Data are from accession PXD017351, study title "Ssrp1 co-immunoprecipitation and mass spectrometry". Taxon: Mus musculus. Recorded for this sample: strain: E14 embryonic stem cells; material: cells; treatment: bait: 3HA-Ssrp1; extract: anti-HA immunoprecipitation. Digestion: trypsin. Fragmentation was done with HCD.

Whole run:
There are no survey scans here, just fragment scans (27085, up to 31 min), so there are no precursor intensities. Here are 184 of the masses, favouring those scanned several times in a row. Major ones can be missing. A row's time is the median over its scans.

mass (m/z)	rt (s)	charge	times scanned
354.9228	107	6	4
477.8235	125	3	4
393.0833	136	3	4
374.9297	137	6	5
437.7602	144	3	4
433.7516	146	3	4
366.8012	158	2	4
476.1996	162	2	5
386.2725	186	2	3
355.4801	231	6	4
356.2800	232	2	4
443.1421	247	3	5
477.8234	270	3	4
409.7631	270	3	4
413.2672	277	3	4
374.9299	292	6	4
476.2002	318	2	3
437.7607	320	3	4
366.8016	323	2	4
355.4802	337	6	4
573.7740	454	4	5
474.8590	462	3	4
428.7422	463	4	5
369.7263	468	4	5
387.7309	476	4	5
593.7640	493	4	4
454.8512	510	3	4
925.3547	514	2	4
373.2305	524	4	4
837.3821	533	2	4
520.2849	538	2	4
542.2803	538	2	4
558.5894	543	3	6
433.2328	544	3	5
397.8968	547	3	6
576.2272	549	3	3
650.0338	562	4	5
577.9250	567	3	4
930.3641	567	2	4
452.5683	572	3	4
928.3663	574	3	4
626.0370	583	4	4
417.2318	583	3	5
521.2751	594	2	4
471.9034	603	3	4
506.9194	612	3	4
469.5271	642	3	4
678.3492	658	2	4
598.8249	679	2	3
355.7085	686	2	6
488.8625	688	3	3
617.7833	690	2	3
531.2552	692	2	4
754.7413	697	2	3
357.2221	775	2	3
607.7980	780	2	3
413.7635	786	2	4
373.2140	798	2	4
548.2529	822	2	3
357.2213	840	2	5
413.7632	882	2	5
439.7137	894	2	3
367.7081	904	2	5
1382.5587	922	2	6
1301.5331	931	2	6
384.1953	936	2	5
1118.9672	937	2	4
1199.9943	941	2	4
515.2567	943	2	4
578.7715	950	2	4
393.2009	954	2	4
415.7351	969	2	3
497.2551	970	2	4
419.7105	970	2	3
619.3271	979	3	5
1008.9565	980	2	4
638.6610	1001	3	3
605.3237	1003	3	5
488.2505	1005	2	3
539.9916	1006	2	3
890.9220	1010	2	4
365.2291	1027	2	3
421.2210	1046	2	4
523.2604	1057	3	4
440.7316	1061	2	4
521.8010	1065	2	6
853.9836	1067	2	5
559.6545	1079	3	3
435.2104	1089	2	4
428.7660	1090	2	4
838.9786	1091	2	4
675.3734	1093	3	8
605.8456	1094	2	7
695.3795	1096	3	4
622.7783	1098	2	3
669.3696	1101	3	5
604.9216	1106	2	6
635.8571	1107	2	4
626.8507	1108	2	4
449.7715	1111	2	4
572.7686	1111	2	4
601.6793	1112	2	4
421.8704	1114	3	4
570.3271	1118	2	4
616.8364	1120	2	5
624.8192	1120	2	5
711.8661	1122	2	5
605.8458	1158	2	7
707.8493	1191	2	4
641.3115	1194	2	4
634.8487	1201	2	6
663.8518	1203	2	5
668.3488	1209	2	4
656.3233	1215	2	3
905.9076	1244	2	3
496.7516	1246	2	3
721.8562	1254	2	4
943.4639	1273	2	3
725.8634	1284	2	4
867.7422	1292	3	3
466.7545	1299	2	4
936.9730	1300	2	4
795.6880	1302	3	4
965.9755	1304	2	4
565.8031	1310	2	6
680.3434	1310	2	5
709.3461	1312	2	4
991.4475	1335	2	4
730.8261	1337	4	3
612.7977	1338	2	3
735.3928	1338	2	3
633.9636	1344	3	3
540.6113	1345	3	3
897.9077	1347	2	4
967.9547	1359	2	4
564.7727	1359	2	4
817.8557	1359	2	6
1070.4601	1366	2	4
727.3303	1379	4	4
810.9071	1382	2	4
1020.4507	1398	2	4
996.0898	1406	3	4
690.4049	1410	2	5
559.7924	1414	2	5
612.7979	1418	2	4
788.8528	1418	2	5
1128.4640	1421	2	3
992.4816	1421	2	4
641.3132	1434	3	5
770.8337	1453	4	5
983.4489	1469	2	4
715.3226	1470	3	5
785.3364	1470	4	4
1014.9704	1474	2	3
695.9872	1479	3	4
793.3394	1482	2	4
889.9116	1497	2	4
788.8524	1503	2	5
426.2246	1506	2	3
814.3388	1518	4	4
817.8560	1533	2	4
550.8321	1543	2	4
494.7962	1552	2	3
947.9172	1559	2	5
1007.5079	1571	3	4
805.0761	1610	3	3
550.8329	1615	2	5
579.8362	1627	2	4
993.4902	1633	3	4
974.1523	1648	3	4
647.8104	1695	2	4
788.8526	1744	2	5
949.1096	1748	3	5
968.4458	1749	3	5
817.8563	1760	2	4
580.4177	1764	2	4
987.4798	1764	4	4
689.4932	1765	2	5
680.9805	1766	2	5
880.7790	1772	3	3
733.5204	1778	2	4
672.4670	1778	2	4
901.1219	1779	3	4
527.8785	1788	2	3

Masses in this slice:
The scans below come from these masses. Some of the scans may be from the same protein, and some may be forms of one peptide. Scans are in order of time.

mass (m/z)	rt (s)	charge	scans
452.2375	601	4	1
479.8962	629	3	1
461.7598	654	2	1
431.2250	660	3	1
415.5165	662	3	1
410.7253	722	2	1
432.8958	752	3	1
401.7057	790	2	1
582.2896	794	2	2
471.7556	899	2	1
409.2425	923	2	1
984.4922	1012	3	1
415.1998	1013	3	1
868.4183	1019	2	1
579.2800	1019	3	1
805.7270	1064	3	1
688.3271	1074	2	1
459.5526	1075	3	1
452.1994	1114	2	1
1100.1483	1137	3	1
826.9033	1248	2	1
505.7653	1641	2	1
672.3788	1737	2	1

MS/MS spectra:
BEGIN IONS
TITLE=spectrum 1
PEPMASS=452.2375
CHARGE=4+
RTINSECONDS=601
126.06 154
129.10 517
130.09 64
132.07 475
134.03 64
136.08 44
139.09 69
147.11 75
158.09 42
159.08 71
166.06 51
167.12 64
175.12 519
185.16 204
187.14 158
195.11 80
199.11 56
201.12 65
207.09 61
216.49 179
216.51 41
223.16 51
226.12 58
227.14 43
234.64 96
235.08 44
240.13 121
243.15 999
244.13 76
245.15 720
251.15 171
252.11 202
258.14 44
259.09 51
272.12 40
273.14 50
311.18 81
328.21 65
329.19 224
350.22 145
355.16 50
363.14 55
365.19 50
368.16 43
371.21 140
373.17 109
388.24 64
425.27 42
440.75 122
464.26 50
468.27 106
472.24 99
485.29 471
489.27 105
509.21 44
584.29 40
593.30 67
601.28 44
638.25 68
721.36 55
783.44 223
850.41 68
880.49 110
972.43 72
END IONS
Ion assignments: 175.12 [y1 +R] | 388.24 [y3 +GR] | 130.09 [y3^3] | 485.29 [y4 +P] | 243.15 [y4^2] | 350.22 [b3 +VLH] | 464.26 [b4 +N] | 593.30 [b5 +E] | 721.36 [b6 +Q] | 850.41 [b7 +E] | 158.09 [y1-17] | 371.21 [y3-17] | 468.27 [y4-17] | 234.64 [y4-17^2] | 185.16 [a2] | 311.18 [int(PGR)] | 355.16 [int(EKD-18)] | 365.19 [int(LHN)] | 373.17 [int(EKD)] | 472.24 [int(VEKD)] | 509.21 [int(HNEQ)]
Call: VLHNEQEVEKDPGRR - 0.99

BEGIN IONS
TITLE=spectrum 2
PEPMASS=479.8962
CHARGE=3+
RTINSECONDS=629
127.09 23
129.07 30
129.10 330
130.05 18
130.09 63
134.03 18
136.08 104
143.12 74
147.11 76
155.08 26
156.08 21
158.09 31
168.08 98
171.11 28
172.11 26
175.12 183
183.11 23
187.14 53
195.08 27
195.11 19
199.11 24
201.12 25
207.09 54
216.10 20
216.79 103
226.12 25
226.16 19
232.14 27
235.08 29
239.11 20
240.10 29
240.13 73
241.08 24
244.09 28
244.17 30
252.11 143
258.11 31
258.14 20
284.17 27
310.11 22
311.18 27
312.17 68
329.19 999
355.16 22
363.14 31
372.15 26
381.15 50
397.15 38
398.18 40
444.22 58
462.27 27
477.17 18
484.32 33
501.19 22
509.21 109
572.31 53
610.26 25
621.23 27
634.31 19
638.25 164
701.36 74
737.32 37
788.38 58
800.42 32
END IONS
Ion assignments: 175.12 [y1 +R] | 232.14 [y2 +G] | 329.19 [y3 +P] | 444.22 [y4 +D] | 572.31 [y5 +K] | 701.36 [y6 +E] | 800.42 [y7 +V] | 252.11 [b2 +HN] | 381.15 [b3 +E] | 509.21 [b4 +Q] | 638.25 [b5 +E] | 737.32 [b6 +V] | 158.09 [y1-17] | 311.18 [y3-18] | 312.17 [y3-17] | 235.08 [b2-17] | 363.14 [b3-18] | 621.23 [b5-17] | 610.26 [a5] | 127.09 [int(PG-28)] | 155.08 [int(PG)] | 216.10 [int(NE-28)] | 240.10 [int(EQ-18)] | 240.13 [int(EK-18)] | 244.09 [int(NE)] | 258.11 [int(EQ)] | 258.14 [int(EK)] | 372.15 [int(NEQ)]
Call: HNEQEVEKDPGR - 0.99

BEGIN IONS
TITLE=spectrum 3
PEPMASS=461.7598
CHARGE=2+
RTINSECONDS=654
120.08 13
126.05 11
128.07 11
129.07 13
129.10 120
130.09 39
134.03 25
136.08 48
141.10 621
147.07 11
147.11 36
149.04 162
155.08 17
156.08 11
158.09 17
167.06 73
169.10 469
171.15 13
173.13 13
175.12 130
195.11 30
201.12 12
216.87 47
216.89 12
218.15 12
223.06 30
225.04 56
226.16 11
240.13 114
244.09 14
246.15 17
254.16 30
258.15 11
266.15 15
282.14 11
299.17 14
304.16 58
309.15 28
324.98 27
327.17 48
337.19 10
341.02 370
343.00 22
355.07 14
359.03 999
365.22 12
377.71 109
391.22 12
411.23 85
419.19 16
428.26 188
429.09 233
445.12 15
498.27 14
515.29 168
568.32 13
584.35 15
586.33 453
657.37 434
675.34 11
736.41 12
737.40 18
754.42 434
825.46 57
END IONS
Ion assignments: 175.12 [y1 +R] | 428.26 [y4 +PGV] | 515.29 [y5 +S] | 586.33 [y6 +A] | 657.37 [y7 +A] | 754.42 [y8 +P] | 377.71 [y8^2] | 825.46 [y9 +A] | 169.10 [b2 +PA] | 266.15 [b3 +P] | 337.19 [b4 +A] | 158.09 [y1-17] | 411.23 [y4-17] | 498.27 [y5-17] | 568.32 [y6-18] | 736.41 [y8-18] | 737.40 [y8-17] | 141.10 [a2] | 155.08 [int(PG)] | 240.13 [int(APA)] | 327.17 [int(PAAS)]
Call: PAPAASPGVR - 0.99

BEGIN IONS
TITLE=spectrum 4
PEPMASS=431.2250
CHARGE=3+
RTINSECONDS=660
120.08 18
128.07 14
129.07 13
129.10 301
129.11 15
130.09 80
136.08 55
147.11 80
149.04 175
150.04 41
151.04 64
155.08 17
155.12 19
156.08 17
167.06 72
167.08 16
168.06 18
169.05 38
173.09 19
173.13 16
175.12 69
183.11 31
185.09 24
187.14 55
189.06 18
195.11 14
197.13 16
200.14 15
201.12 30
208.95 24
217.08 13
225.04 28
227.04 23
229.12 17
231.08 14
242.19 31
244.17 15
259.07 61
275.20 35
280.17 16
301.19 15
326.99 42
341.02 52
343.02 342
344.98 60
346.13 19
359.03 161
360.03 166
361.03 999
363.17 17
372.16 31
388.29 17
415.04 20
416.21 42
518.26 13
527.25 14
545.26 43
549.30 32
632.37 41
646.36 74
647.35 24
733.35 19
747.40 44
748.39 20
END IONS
Ion assignments: 147.11 [y1 +K] | 275.20 [y2 +K] | 388.29 [y3 +L] | 549.30 [y4 +C[+58.0055]] | 646.36 [y5 +P] | 747.40 [y6 +T] | 200.14 [b2 +KA] | 301.19 [b3 +T] | 416.21 [b4 +D] | 545.26 [b5 +E] | 129.10 [y1-18] | 130.09 [y1-17] | 183.11 [b2-17] | 527.25 [b5-18]
Call: KATDETPC[+58.0055]LKK - 0.90

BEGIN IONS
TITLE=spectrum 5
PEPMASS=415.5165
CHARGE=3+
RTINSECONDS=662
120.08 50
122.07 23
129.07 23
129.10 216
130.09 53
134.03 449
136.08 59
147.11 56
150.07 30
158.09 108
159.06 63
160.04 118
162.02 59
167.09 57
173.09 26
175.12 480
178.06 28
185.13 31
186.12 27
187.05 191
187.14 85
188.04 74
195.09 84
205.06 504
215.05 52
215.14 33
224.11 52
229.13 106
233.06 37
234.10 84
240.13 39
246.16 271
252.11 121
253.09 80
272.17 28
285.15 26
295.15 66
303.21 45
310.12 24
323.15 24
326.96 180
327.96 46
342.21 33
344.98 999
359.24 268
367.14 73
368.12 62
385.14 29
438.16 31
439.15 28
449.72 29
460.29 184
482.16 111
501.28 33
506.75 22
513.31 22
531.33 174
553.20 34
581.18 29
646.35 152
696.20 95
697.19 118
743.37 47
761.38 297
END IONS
Ion assignments: 175.12 [y1 +R] | 246.16 [y2 +A] | 359.24 [y3 +L] | 460.29 [y4 +T] | 531.33 [y5 +A] | 646.35 [y6 +D] | 761.38 [y7 +D] | 449.72 [y8^2 +H] | 506.75 [y10^2 +GG] | 233.06 [b2 +C[+58.0055]A] | 158.09 [y1-17] | 229.13 [y2-17] | 342.21 [y3-17] | 513.31 [y5-18] | 743.37 [y7-18] | 215.05 [b2-18] | 581.18 [b6-18] | 696.20 [b7-18] | 134.03 [a1] | 205.06 [a2] | 129.07 [int(AG)] | 167.09 [int(GH-28)] | 173.09 [int(AT)] | 185.13 [int(LA)] | 187.14 [int(TL-28)] | 195.09 [int(GH)] | 215.14 [int(TL)] | 252.11 [int(GGH)] | 253.09 [int(HD)] | 310.12 [int(GHD)] | 323.15 [int(AGGH)] | 367.14 [int(GGHD)] | 368.12 [int(HDD)]
Call: C[+58.0055]AGGHDDATLAR - 0.90

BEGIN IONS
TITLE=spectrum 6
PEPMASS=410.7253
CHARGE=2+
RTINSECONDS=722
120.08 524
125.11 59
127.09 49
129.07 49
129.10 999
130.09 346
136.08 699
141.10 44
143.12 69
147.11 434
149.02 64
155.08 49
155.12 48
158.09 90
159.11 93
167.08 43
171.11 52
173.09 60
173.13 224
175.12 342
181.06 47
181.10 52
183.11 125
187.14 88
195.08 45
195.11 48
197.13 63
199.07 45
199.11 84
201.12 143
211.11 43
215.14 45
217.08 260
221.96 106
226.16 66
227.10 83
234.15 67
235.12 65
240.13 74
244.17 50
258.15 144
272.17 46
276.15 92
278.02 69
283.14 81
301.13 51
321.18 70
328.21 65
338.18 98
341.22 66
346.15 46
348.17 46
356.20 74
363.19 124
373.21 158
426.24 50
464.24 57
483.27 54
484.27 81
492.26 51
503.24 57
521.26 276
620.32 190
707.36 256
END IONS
Ion assignments: 147.11 [y1 +K] | 276.15 [y2 +E] | 363.19 [y3 +S] | 464.24 [y4 +T] | 521.26 [y5 +G] | 620.32 [y6 +V] | 707.36 [y7 +S] | 201.12 [b2 +LS] | 129.10 [y1-18] | 130.09 [y1-17] | 258.15 [y2-18] | 503.24 [y5-18] | 183.11 [b2-18] | 173.13 [a2]
Call: LSVGTSEK - 0.99

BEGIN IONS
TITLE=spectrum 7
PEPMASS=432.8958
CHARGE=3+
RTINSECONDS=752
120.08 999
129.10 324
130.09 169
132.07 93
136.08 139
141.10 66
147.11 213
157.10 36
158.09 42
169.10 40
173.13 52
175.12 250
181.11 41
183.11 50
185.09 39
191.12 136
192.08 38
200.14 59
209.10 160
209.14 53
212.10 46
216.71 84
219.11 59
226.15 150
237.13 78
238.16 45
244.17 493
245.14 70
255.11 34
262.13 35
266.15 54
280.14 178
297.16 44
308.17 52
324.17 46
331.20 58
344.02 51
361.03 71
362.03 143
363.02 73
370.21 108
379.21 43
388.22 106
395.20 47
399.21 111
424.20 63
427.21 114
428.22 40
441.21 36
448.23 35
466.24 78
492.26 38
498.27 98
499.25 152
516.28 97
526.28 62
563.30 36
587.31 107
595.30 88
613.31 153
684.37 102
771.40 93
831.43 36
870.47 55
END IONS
Ion assignments: 147.11 [y1 +K] | 244.17 [y2 +P] | 331.20 [y3 +S] | 388.22 [y4 +G] | 516.28 [y5 +Q] | 587.31 [y6 +A] | 684.37 [y7 +P] | 771.40 [y8 +S] | 870.47 [y9 +V] | 219.11 [b2 +FA] | 427.21 [b4 +AH] | 526.28 [b5 +V] | 613.31 [b6 +S] | 129.10 [y1-18] | 130.09 [y1-17] | 226.15 [y2-18] | 157.10 [y3-18^2] | 370.21 [y4-18] | 499.25 [y5-17] | 595.30 [b6-18] | 191.12 [a2] | 399.21 [a4] | 141.10 [int(PA-28)] | 169.10 [int(PA)] | 185.09 [int(SP)] | 209.10 [int(AH)] | 209.14 [int(HV-28)] | 237.13 [int(HV)] | 280.14 [int(AAH)] | 297.16 [int(PAQ)] | 308.17 [int(AHV)] | 324.17 [int(HVS)] | 379.21 [int(AAHV)] | 395.20 [int(AHVS)] | 120.08 [immonium F]
Call: FAAHVSPAQGSPK - 0.99

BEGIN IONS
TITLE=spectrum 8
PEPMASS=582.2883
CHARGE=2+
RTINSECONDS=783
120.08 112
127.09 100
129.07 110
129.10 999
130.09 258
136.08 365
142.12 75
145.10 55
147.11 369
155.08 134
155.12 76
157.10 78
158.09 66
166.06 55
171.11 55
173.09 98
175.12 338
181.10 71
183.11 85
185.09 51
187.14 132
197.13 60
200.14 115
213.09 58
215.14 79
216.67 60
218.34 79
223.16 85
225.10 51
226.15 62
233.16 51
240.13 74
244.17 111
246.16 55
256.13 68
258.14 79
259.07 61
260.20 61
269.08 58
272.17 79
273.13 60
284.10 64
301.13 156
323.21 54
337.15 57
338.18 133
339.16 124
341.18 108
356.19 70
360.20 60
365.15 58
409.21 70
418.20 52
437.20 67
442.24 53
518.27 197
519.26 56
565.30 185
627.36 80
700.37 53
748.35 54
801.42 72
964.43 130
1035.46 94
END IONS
Relative to scan 4, the neutral mass is about 128.09 Da lighter. The peaks in common include scan 4's b2 and y1. Shifted by that mass: scan 4's y3 to 260.20 (y2 here), y5 to 518.27 (y4 here).
Ion assignments: 147.11 [y1 +K] | 260.20 [y2 +L] | 518.27 [y4 +PC[+58.0055]] | 748.35 [y6 +ET] | 964.43 [y8 +TD] | 1035.46 [y9 +A] | 200.14 [b2 +KA] | 273.13 [b5^2 +TDE] | 129.10 [y1-18] | 130.09 [y1-17] | 183.11 [b2-17]
Call: KATDETPC[+58.0055]LK - 0.90

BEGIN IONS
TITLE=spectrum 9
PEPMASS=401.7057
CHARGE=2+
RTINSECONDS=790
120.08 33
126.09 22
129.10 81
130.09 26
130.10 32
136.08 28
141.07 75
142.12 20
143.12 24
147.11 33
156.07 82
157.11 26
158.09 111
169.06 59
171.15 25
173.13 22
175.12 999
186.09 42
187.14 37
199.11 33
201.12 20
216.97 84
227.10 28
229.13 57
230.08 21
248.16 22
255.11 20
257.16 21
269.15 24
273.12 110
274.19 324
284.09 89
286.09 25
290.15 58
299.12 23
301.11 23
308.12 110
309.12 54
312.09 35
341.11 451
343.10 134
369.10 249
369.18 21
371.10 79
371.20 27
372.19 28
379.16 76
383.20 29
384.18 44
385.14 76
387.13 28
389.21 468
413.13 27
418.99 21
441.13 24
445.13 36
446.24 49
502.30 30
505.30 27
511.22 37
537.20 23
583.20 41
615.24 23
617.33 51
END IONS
Ion assignments: 175.12 [y1 +R] | 274.19 [y2 +V] | 389.21 [y3 +D] | 502.30 [y4 +L] | 617.33 [y5 +D] | 186.09 [b2 +AN] | 301.11 [b3 +D] | 157.11 [y1-18] | 257.16 [y2-17] | 371.20 [y3-18] | 372.19 [y3-17] | 169.06 [b2-17] | 284.09 [b3-17] | 511.22 [b5-18] | 158.09 [a2] | 273.12 [a3] | 230.08 [int(ND)]
Call: ANDLDVR - 0.98

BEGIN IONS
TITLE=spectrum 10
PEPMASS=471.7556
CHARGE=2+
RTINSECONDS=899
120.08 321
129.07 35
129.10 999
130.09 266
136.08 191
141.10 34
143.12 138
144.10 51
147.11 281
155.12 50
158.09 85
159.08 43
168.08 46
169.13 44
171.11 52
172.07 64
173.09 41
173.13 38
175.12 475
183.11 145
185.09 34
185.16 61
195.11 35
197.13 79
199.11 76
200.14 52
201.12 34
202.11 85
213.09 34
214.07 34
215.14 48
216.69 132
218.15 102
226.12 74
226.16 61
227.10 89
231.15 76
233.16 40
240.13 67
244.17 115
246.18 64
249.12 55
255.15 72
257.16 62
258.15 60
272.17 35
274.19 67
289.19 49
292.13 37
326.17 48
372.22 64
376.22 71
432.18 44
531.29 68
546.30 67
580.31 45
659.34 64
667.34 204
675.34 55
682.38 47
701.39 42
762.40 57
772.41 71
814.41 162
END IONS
Ion assignments: 147.11 [y1 +K] | 218.15 [y2 +A] | 376.22 [y4 +SA] | 580.31 [y6 +GF] | 667.34 [y7 +S] | 814.41 [y8 +F] | 129.10 [y1-18] | 130.09 [y1-17] | 200.14 [y2-18] | 201.12 [y2-17] | 292.13 [int(FSG)] | 120.08 [immonium F]
Call: KFSGFSAAK - 0.99

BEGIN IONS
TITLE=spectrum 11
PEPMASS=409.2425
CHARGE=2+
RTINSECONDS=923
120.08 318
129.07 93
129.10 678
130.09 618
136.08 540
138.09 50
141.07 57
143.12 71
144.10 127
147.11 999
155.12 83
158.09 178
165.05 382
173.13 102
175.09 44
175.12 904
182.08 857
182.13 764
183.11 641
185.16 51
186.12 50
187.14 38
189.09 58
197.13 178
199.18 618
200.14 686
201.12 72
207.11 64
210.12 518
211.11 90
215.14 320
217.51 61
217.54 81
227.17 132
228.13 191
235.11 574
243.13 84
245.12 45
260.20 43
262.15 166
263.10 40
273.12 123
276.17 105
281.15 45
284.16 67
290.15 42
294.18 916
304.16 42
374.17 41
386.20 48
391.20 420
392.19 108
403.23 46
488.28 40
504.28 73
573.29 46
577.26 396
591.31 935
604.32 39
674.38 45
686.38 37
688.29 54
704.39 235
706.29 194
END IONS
Ion assignments: 175.12 [y1 +R] | 290.15 [y2 +D] | 403.23 [y3 +I] | 504.28 [y4 +T] | 591.31 [y5 +S] | 704.39 [y6 +L] | 227.17 [b2 +IL] | 158.09 [y1-17] | 273.12 [y2-17] | 386.20 [y3-17] | 573.29 [y5-18] | 686.38 [y6-18] | 199.18 [a2]
Call: ILSTIDR - 0.95

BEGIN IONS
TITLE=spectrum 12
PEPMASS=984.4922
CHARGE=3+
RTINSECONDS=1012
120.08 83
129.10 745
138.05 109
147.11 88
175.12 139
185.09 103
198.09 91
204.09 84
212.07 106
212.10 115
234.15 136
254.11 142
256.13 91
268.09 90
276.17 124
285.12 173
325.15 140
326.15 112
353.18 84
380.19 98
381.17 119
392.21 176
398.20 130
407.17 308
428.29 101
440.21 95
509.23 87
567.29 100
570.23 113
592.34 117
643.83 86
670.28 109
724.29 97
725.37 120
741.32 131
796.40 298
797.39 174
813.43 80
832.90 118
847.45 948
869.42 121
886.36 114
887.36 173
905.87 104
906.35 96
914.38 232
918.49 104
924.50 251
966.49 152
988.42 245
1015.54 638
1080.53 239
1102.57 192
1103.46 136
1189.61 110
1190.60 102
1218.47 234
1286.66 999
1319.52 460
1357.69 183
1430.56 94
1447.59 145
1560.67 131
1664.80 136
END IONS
Ion assignments: 147.11 [y1 +K] | 234.15 [y2 +S] | 392.21 [y4 +SA] | 592.34 [y6 +SL] | 847.45 [y9 +PGT] | 918.49 [y10 +A] | 1015.54 [y11 +P] | 1102.57 [y12 +S] | 1189.61 [y13 +S] | 1286.66 [y14 +P] | 643.83 [y14^2] | 1357.69 [y15 +A] | 276.17 [b2 +KF] | 567.29 [b5 +SGF] | 725.37 [b7 +SA] | 796.40 [b8 +A] | 924.50 [b9 +K] | 797.39 [b15^2] | 1664.80 [b16 +A] | 832.90 [b16^2] | 129.10 [y1-18] | 185.09 [int(PS)] | 212.10 [int(PN)] | 256.13 [int(APS)] | 326.15 [int(PNN)] | 353.18 [int(SPAP)] | 440.21 [int(PSSPA)] | 670.28 [int(PNNSEQ)] | 120.08 [immonium F]
Call: KFSGFSAAKPNNSEQAPSSPAPGTSLSASK via the M+1 peak - 0.99

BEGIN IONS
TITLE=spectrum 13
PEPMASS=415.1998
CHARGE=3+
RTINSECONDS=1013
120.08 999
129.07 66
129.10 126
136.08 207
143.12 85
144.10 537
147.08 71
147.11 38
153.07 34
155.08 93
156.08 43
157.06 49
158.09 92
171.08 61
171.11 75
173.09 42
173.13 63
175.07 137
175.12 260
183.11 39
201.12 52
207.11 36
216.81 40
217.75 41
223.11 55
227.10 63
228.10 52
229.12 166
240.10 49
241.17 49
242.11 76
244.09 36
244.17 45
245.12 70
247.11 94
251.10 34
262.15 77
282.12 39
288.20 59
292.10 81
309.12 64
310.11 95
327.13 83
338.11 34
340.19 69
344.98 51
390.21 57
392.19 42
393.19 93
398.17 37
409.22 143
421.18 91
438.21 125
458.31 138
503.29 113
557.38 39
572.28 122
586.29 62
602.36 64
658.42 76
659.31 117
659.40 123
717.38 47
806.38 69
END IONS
Ion assignments: 175.12 [y1 +R] | 262.15 [y2 +S] | 409.22 [y3 +F] | 572.28 [y4 +Y] | 659.31 [y5 +S] | 806.38 [y6 +F] | 438.21 [b4] | 158.09 [y1-17] | 245.12 [y2-17] | 392.19 [y3-17] | 421.18 [b4-17] | 310.11 [int(GDH)] | 398.17 [int(FSY)] | 120.08 [immonium F] | 136.08 [immonium Y]
Call: KGDHFSYFSR - 0.99

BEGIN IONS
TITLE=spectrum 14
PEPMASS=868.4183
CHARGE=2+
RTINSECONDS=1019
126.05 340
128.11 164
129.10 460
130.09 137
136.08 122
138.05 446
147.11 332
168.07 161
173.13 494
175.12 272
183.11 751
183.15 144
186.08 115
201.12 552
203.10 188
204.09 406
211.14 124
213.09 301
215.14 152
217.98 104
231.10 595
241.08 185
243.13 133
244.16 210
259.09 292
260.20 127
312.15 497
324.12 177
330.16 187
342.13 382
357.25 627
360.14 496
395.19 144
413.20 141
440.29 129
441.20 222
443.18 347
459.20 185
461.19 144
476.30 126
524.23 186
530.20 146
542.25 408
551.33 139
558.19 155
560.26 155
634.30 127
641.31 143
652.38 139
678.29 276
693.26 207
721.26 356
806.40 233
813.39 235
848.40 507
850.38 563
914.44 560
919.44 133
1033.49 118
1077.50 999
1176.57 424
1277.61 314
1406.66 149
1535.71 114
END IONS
Ion assignments: 147.11 [y1 +K] | 260.20 [y2 +L] | 357.25 [y3 +P] | 551.33 [y5 +GH] | 652.38 [y6 +T] | 813.39 [y7 +C[+58.0055]] | 914.44 [y8 +T] | 1077.50 [y9 +Y] | 1176.57 [y10 +V] | 1277.61 [y11 +T] | 1406.66 [y12 +E] | 1535.71 [y13 +E] | 201.12 [b2 +VT] | 330.16 [b3 +E] | 459.20 [b4 +E] | 560.26 [b5 +T] | 129.10 [y1-18] | 130.09 [y1-17] | 476.30 [y4-18] | 183.11 [b2-18] | 542.25 [b5-18] | 641.31 [b6-18] | 173.13 [a2] | 183.15 [int(PL-28)] | 203.10 [int(TE-28)] | 211.14 [int(PL)] | 213.09 [int(TE-18)] | 231.10 [int(TE)] | 241.08 [int(EE-18)] | 259.09 [int(EE)] | 342.13 [int(TEE-18)] | 360.14 [int(TEE)] | 461.19 [int(TEET)] | 136.08 [immonium Y]
Call: VTEETVYTC[+58.0055]TGHPLK - 0.90

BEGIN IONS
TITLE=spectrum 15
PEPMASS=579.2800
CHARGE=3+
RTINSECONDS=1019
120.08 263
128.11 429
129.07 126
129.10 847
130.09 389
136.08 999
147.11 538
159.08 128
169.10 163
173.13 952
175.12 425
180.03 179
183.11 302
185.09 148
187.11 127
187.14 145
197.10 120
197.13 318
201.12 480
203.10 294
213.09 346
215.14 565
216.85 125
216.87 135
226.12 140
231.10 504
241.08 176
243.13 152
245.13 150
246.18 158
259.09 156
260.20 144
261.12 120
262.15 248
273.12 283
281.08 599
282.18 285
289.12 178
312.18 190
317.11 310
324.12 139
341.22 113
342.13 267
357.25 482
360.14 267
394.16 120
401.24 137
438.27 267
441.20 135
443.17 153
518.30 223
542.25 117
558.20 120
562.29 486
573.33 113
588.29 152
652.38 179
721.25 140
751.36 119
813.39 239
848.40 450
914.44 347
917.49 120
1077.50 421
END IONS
The same neutral mass as scan 14, in a different charge state and at about the same time. The peaks in common include scan 14's b2, y1, y2, y3, y6, y7, y8 and y9.
Ion assignments: 147.11 [y1 +K] | 260.20 [y2 +L] | 357.25 [y3 +P] | 652.38 [y6 +TGH] | 813.39 [y7 +C[+58.0055]] | 914.44 [y8 +T] | 1077.50 [y9 +Y] | 201.12 [b2 +VT] | 129.10 [y1-18] | 130.09 [y1-17] | 183.11 [b2-18] | 542.25 [b5-18] | 173.13 [a2] | 342.13 [int(TEE-18)] | 360.14 [int(TEE)] | 136.08 [immonium Y]
Call: VTEETVYTC[+58.0055]TGHPLK - 0.90

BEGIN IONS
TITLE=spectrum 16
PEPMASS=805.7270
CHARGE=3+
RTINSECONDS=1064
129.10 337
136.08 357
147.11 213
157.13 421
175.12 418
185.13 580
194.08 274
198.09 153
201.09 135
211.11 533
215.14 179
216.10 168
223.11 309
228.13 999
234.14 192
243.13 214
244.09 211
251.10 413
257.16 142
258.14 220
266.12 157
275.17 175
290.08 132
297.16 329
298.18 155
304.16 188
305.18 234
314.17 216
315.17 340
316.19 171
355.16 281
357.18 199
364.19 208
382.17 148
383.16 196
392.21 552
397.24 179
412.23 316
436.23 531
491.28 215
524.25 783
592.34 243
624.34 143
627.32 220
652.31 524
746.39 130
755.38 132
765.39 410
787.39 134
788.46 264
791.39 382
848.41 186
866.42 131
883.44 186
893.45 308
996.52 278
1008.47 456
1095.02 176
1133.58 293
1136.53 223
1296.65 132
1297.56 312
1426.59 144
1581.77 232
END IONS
Ion assignments: 147.11 [y1 +K] | 275.17 [y2 +Q] | 412.23 [y3 +H] | 627.32 [y5 +SQ] | 755.38 [y6 +Q] | 883.44 [y7 +Q] | 996.52 [y8 +L] | 1133.58 [y9 +H] | 1296.65 [y10 +Y] | 1581.77 [y13 +PTS] | 791.39 [y13^2] | 848.41 [y14^2 +N] | 228.13 [b2 +VQ] | 315.17 [b3 +S] | 129.10 [y1-18] | 257.16 [y2-18] | 258.14 [y2-17] | 866.42 [y7-17] | 211.11 [b2-17] | 297.16 [b3-18] | 357.18 [int(LEN)] | 364.19 [int(SYL)] | 136.08 [immonium Y]
Call: VQSYLENPTSYHLQQSQHQK - 0.99

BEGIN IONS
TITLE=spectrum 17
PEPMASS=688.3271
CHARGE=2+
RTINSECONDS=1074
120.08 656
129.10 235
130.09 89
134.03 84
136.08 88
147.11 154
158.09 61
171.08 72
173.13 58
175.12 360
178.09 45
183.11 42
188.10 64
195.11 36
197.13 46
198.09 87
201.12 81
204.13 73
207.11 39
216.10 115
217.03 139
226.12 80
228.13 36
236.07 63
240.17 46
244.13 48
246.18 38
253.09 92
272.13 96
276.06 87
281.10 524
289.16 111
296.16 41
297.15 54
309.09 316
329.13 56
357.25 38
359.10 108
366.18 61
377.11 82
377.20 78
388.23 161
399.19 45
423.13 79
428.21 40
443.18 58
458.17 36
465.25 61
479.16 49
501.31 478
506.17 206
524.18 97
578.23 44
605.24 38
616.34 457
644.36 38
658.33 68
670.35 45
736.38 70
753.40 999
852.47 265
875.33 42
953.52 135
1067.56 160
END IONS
Ion assignments: 175.12 [y1 +R] | 289.16 [y2 +N] | 388.23 [y3 +V] | 501.31 [y4 +I] | 616.34 [y5 +D] | 753.40 [y6 +H] | 377.20 [y6^2] | 852.47 [y7 +V] | 953.52 [y8 +T] | 1067.56 [y9 +N] | 309.09 [b2 +FC[+58.0055]] | 423.13 [b3 +N] | 524.18 [b4 +T] | 875.33 [b7 +VHD] | 158.09 [y1-17] | 272.13 [y2-17] | 506.17 [b4-18] | 605.24 [b5-18] | 281.10 [a2] | 173.13 [int(TV-28)] | 183.11 [int(TV-18)] | 188.10 [int(NT-28)] | 198.09 [int(NT-18)] | 201.12 [int(TV)] | 216.10 [int(NT)] | 253.09 [int(HD)] | 276.06 [int(C[+58.0055]N)] | 359.10 [int(C[+58.0055]NT-18)] | 366.18 [int(HDI)] | 377.11 [int(C[+58.0055]NT)] | 465.25 [int(VHDI)] | 120.08 [immonium F]
Call: FC[+58.0055]NTVHDIVNR - 0.90

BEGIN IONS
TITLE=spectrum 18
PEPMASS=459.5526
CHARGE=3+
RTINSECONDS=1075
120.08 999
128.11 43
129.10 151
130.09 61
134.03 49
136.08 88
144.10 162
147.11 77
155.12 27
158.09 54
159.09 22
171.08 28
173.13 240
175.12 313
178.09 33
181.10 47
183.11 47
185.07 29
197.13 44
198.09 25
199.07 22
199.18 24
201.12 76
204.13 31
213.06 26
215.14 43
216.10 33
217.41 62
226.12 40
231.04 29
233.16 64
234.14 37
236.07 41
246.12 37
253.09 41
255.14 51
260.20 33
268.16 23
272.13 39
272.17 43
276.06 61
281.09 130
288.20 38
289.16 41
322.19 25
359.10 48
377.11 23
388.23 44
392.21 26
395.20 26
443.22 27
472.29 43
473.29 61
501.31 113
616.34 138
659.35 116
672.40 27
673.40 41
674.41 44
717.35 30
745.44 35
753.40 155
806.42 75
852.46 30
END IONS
Ion assignments: 175.12 [y1 +R] | 289.16 [y2 +N] | 388.23 [y3 +V] | 501.31 [y4 +I] | 616.34 [y5 +D] | 753.40 [y6 +H] | 852.46 [y7 +V] | 158.09 [y1-17] | 272.13 [y2-17] | 281.09 [a2] | 173.13 [int(TV-28)] | 183.11 [int(TV-18)] | 198.09 [int(NT-18)] | 201.12 [int(TV)] | 216.10 [int(NT)] | 253.09 [int(HD)] | 276.06 [int(C[+58.0055]N)] | 359.10 [int(C[+58.0055]NT-18)] | 377.11 [int(C[+58.0055]NT)] | 120.08 [immonium F]
Call: FC[+58.0055]NTVHDIVNR via the M+1 peak - 0.90

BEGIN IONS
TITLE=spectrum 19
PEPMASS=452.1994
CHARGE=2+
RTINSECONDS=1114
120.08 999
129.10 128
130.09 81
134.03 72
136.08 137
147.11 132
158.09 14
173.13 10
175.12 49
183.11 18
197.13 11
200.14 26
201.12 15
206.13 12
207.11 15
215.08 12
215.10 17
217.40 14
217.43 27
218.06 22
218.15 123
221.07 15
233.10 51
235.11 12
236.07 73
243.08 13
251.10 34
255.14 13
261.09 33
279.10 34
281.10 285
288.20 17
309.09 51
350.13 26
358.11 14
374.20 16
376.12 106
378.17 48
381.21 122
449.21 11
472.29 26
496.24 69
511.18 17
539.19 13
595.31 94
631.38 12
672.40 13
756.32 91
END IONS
Ion assignments: 147.11 [y1 +K] | 218.15 [y2 +A] | 381.21 [y3 +Y] | 496.24 [y4 +D] | 595.31 [y5 +V] | 756.32 [y6 +C[+58.0055]] | 309.09 [b2 +FC[+58.0055]] | 129.10 [y1-18] | 130.09 [y1-17] | 200.14 [y2-18] | 201.12 [y2-17] | 281.10 [a2] | 207.11 [int(YA-28)] | 215.10 [int(VD)] | 233.10 [int(C[+58.0055]V-28)] | 235.11 [int(YA)] | 251.10 [int(DY-28)] | 261.09 [int(C[+58.0055]V)] | 279.10 [int(DY)] | 350.13 [int(DYA)] | 376.12 [int(C[+58.0055]VD)] | 378.17 [int(VDY)] | 449.21 [int(VDYA)] | 120.08 [immonium F] | 136.08 [immonium Y]
Call: FC[+58.0055]VDYAK - 0.90

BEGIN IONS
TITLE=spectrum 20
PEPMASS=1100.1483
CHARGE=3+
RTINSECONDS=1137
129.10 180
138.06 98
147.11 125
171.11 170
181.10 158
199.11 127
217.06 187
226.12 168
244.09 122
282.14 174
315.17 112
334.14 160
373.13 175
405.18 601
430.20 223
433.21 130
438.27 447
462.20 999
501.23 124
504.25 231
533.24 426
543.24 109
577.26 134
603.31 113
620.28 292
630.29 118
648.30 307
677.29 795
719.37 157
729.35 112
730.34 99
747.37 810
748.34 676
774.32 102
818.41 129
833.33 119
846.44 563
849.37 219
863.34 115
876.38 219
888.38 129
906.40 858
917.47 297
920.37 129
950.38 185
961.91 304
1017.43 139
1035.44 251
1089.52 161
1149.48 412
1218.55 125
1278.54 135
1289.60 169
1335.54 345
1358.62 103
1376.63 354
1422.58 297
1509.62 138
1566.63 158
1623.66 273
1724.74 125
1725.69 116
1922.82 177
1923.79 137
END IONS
Ion assignments: 147.11 [y1 +K] | 405.18 [y3 +PC[+58.0055]] | 462.20 [y4 +G] | 533.24 [y5 +A] | 620.28 [y6 +S] | 677.29 [y7 +G] | 748.34 [y8 +A] | 849.37 [y9 +T] | 906.40 [y10 +G] | 1035.44 [y11 +E] | 1149.48 [y12 +N] | 1278.54 [y13 +E] | 1335.54 [y14 +G] | 1422.58 [y15 +S] | 1509.62 [y16 +S] | 1566.63 [y17 +G] | 1623.66 [y18 +G] | 1922.82 [y21 +PTT] | 961.91 [y21^2] | 315.17 [b3 +DKA] | 430.20 [b4 +D] | 577.26 [b5 +F] | 648.30 [b6 +A] | 747.37 [b7 +V] | 846.44 [b8 +V] | 917.47 [b9 +A] | 1089.52 [b11 +GD] | 1218.55 [b12 +E] | 1289.60 [b13 +A] | 1376.63 [b14 +S] | 129.10 [y1-18] | 888.38 [y10-18] | 1017.43 [y11-18] | 226.12 [b2-18] | 630.29 [b6-18] | 729.35 [b7-18] | 730.34 [b7-17] | 1358.62 [b14-18] | 719.37 [a7] | 171.11 [int(AV)] | 181.10 [int(PT-18)] | 199.11 [int(PT)] | 244.09 [int(EN)] | 334.14 [int(ADF)] | 373.13 [int(ENE)] | 433.21 [int(DFAV)] | 501.23 [int(PTTGGS)]
Call: DKADFAVVAGDEASPTTGGSSGENEGTAGSAGPC[+58.0055]K - 0.90

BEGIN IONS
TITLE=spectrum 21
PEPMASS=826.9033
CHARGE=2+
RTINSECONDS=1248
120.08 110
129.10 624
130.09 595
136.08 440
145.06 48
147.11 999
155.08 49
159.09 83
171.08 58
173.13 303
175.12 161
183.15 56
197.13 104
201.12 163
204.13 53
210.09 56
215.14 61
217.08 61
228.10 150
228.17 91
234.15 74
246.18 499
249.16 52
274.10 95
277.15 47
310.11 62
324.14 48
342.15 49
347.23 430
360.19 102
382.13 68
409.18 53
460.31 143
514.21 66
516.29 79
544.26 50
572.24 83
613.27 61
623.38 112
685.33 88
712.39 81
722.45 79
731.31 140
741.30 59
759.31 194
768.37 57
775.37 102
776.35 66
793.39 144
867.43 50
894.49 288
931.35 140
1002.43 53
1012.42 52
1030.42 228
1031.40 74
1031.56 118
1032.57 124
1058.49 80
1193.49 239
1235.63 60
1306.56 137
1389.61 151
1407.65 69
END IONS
Ion assignments: 147.11 [y1 +K] | 246.18 [y2 +V] | 347.23 [y3 +T] | 460.31 [y4 +L] | 623.38 [y5 +Y] | 722.45 [y6 +V] | 894.49 [y8 +GD] | 1031.56 [y9 +H] | 516.29 [y9^2] | 1235.63 [y11 +GF] | 145.06 [b2 +GS] | 759.31 [b8] | 931.35 [b10 +GD] | 1030.42 [b11 +V] | 1193.49 [b12 +Y] | 1306.56 [b13 +L] | 129.10 [y1-18] | 130.09 [y1-17] | 228.17 [y2-18] | 228.10 [b3-18] | 741.30 [b8-18] | 1012.42 [b11-18] | 1389.61 [b14-18] | 731.31 [a8] | 1002.43 [a11] | 173.13 [int(TV-28)] | 197.13 [int(LT-18)] | 201.12 [int(TV)] | 215.14 [int(LT)] | 249.16 [int(YL-28)] | 277.15 [int(YL)] | 310.11 [int(HGD)] | 342.15 [int(GFH)] | 409.18 [int(HGDV)] | 120.08 [immonium F] | 136.08 [immonium Y]
Call: GSTGDGFHGDVYLTVK - 0.99

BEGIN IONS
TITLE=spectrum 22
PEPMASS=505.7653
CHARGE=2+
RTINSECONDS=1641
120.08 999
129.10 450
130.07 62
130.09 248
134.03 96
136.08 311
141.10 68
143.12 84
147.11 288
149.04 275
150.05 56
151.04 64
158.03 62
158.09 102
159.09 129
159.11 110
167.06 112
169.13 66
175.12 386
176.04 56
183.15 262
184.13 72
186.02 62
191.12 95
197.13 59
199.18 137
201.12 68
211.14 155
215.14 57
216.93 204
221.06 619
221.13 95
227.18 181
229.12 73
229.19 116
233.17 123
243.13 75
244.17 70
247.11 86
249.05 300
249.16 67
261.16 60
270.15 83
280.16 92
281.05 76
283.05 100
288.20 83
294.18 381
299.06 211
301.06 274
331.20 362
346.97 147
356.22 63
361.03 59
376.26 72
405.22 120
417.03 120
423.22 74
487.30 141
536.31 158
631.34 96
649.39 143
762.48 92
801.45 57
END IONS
Ion assignments: 147.11 [y1 +K] | 294.18 [y2 +F] | 423.22 [y3 +E] | 536.31 [y4 +L] | 649.39 [y5 +I] | 762.48 [y6 +I] | 249.05 [b2 +SC[+58.0055]] | 129.10 [y1-18] | 130.09 [y1-17] | 405.22 [y3-18] | 221.06 [a2] | 356.22 [int(ILE)] | 120.08 [immonium F]
Call: SC[+58.0055]IILEFK - 0.90

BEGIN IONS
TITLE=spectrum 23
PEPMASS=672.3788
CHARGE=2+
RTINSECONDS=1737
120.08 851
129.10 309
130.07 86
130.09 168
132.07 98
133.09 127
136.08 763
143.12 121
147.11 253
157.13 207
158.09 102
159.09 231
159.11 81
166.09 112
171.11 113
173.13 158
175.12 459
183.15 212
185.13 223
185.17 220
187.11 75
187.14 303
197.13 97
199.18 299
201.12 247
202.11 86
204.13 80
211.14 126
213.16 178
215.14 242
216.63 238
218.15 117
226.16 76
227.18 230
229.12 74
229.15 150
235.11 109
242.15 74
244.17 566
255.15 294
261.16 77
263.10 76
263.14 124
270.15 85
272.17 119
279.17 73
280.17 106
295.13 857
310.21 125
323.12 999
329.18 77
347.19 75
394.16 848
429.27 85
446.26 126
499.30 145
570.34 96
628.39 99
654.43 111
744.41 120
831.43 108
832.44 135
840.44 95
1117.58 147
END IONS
Ion assignments: nothing assigned
Call: no peptide assigned

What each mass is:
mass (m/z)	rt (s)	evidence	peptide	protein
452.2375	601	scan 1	VLHNEQEVEKDPGRR	Lig3
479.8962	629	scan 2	HNEQEVEKDPGR	Lig3
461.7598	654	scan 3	PAPAASPGVR	Tfeb
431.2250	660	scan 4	KATDETPC[+58.0055]LKK	Lig3
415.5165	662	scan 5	C[+58.0055]AGGHDDATLAR	Lig3
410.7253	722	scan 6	LSVGTSEK	Rfc5
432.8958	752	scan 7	FAAHVSPAQGSPK	Tfeb
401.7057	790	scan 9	ANDLDVR	Tfeb
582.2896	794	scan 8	KATDETPC[+58.0055]LK	Lig3
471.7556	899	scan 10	KFSGFSAAK	Lig3
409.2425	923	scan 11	ILSTIDR	Psmc4
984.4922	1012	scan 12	KFSGFSAAKPNNSEQAPSSPAPGTSLSASK via the M+1 peak	Lig3
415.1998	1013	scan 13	KGDHFSYFSR	Lig3
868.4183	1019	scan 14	VTEETVYTC[+58.0055]TGHPLK	Rfc5
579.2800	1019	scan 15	VTEETVYTC[+58.0055]TGHPLK	Rfc5
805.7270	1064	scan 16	VQSYLENPTSYHLQQSQHQK	Tfeb
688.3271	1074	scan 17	FC[+58.0055]NTVHDIVNR	Cpsf3
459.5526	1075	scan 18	FC[+58.0055]NTVHDIVNR via the M+1 peak	Cpsf3
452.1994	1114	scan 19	FC[+58.0055]VDYAK	Lig3
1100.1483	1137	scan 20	DKADFAVVAGDEASPTTGGSSGENEGTAGSAGPC[+58.0055]K	Lig3
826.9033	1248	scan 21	GSTGDGFHGDVYLTVK	a variant or close relative of Lig3
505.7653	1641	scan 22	SC[+58.0055]IILEFK	Cpsf3
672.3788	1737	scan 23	not assigned	-

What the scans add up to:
- Scans 1, 2, 4, 5, 8, 10, 12, 13, 19, 20 and 21: 11 peptides of DNA ligase 3 (Lig3, P97386) or of its close relatives.
- Scans 3, 7, 9 and 16: 4 peptides of Transcription factor EB (Tfeb, Q9R210). These scans cover residues 71-90, 103-125 and 264-270 of its 475 residues.
- Scans 6, 14 and 15: 2 peptides of Replication factor C subunit 5 (Rfc5, Q9D0F6). These scans cover residues 229-243 and 311-318 of its 339 residues.
- Scans 17, 18 and 22: 2 peptides of Cleavage and polyadenylation specificity factor subunit 3 (Cpsf3, Q9QXK7). These scans cover residues 26-33 and 222-232 of its 684 residues.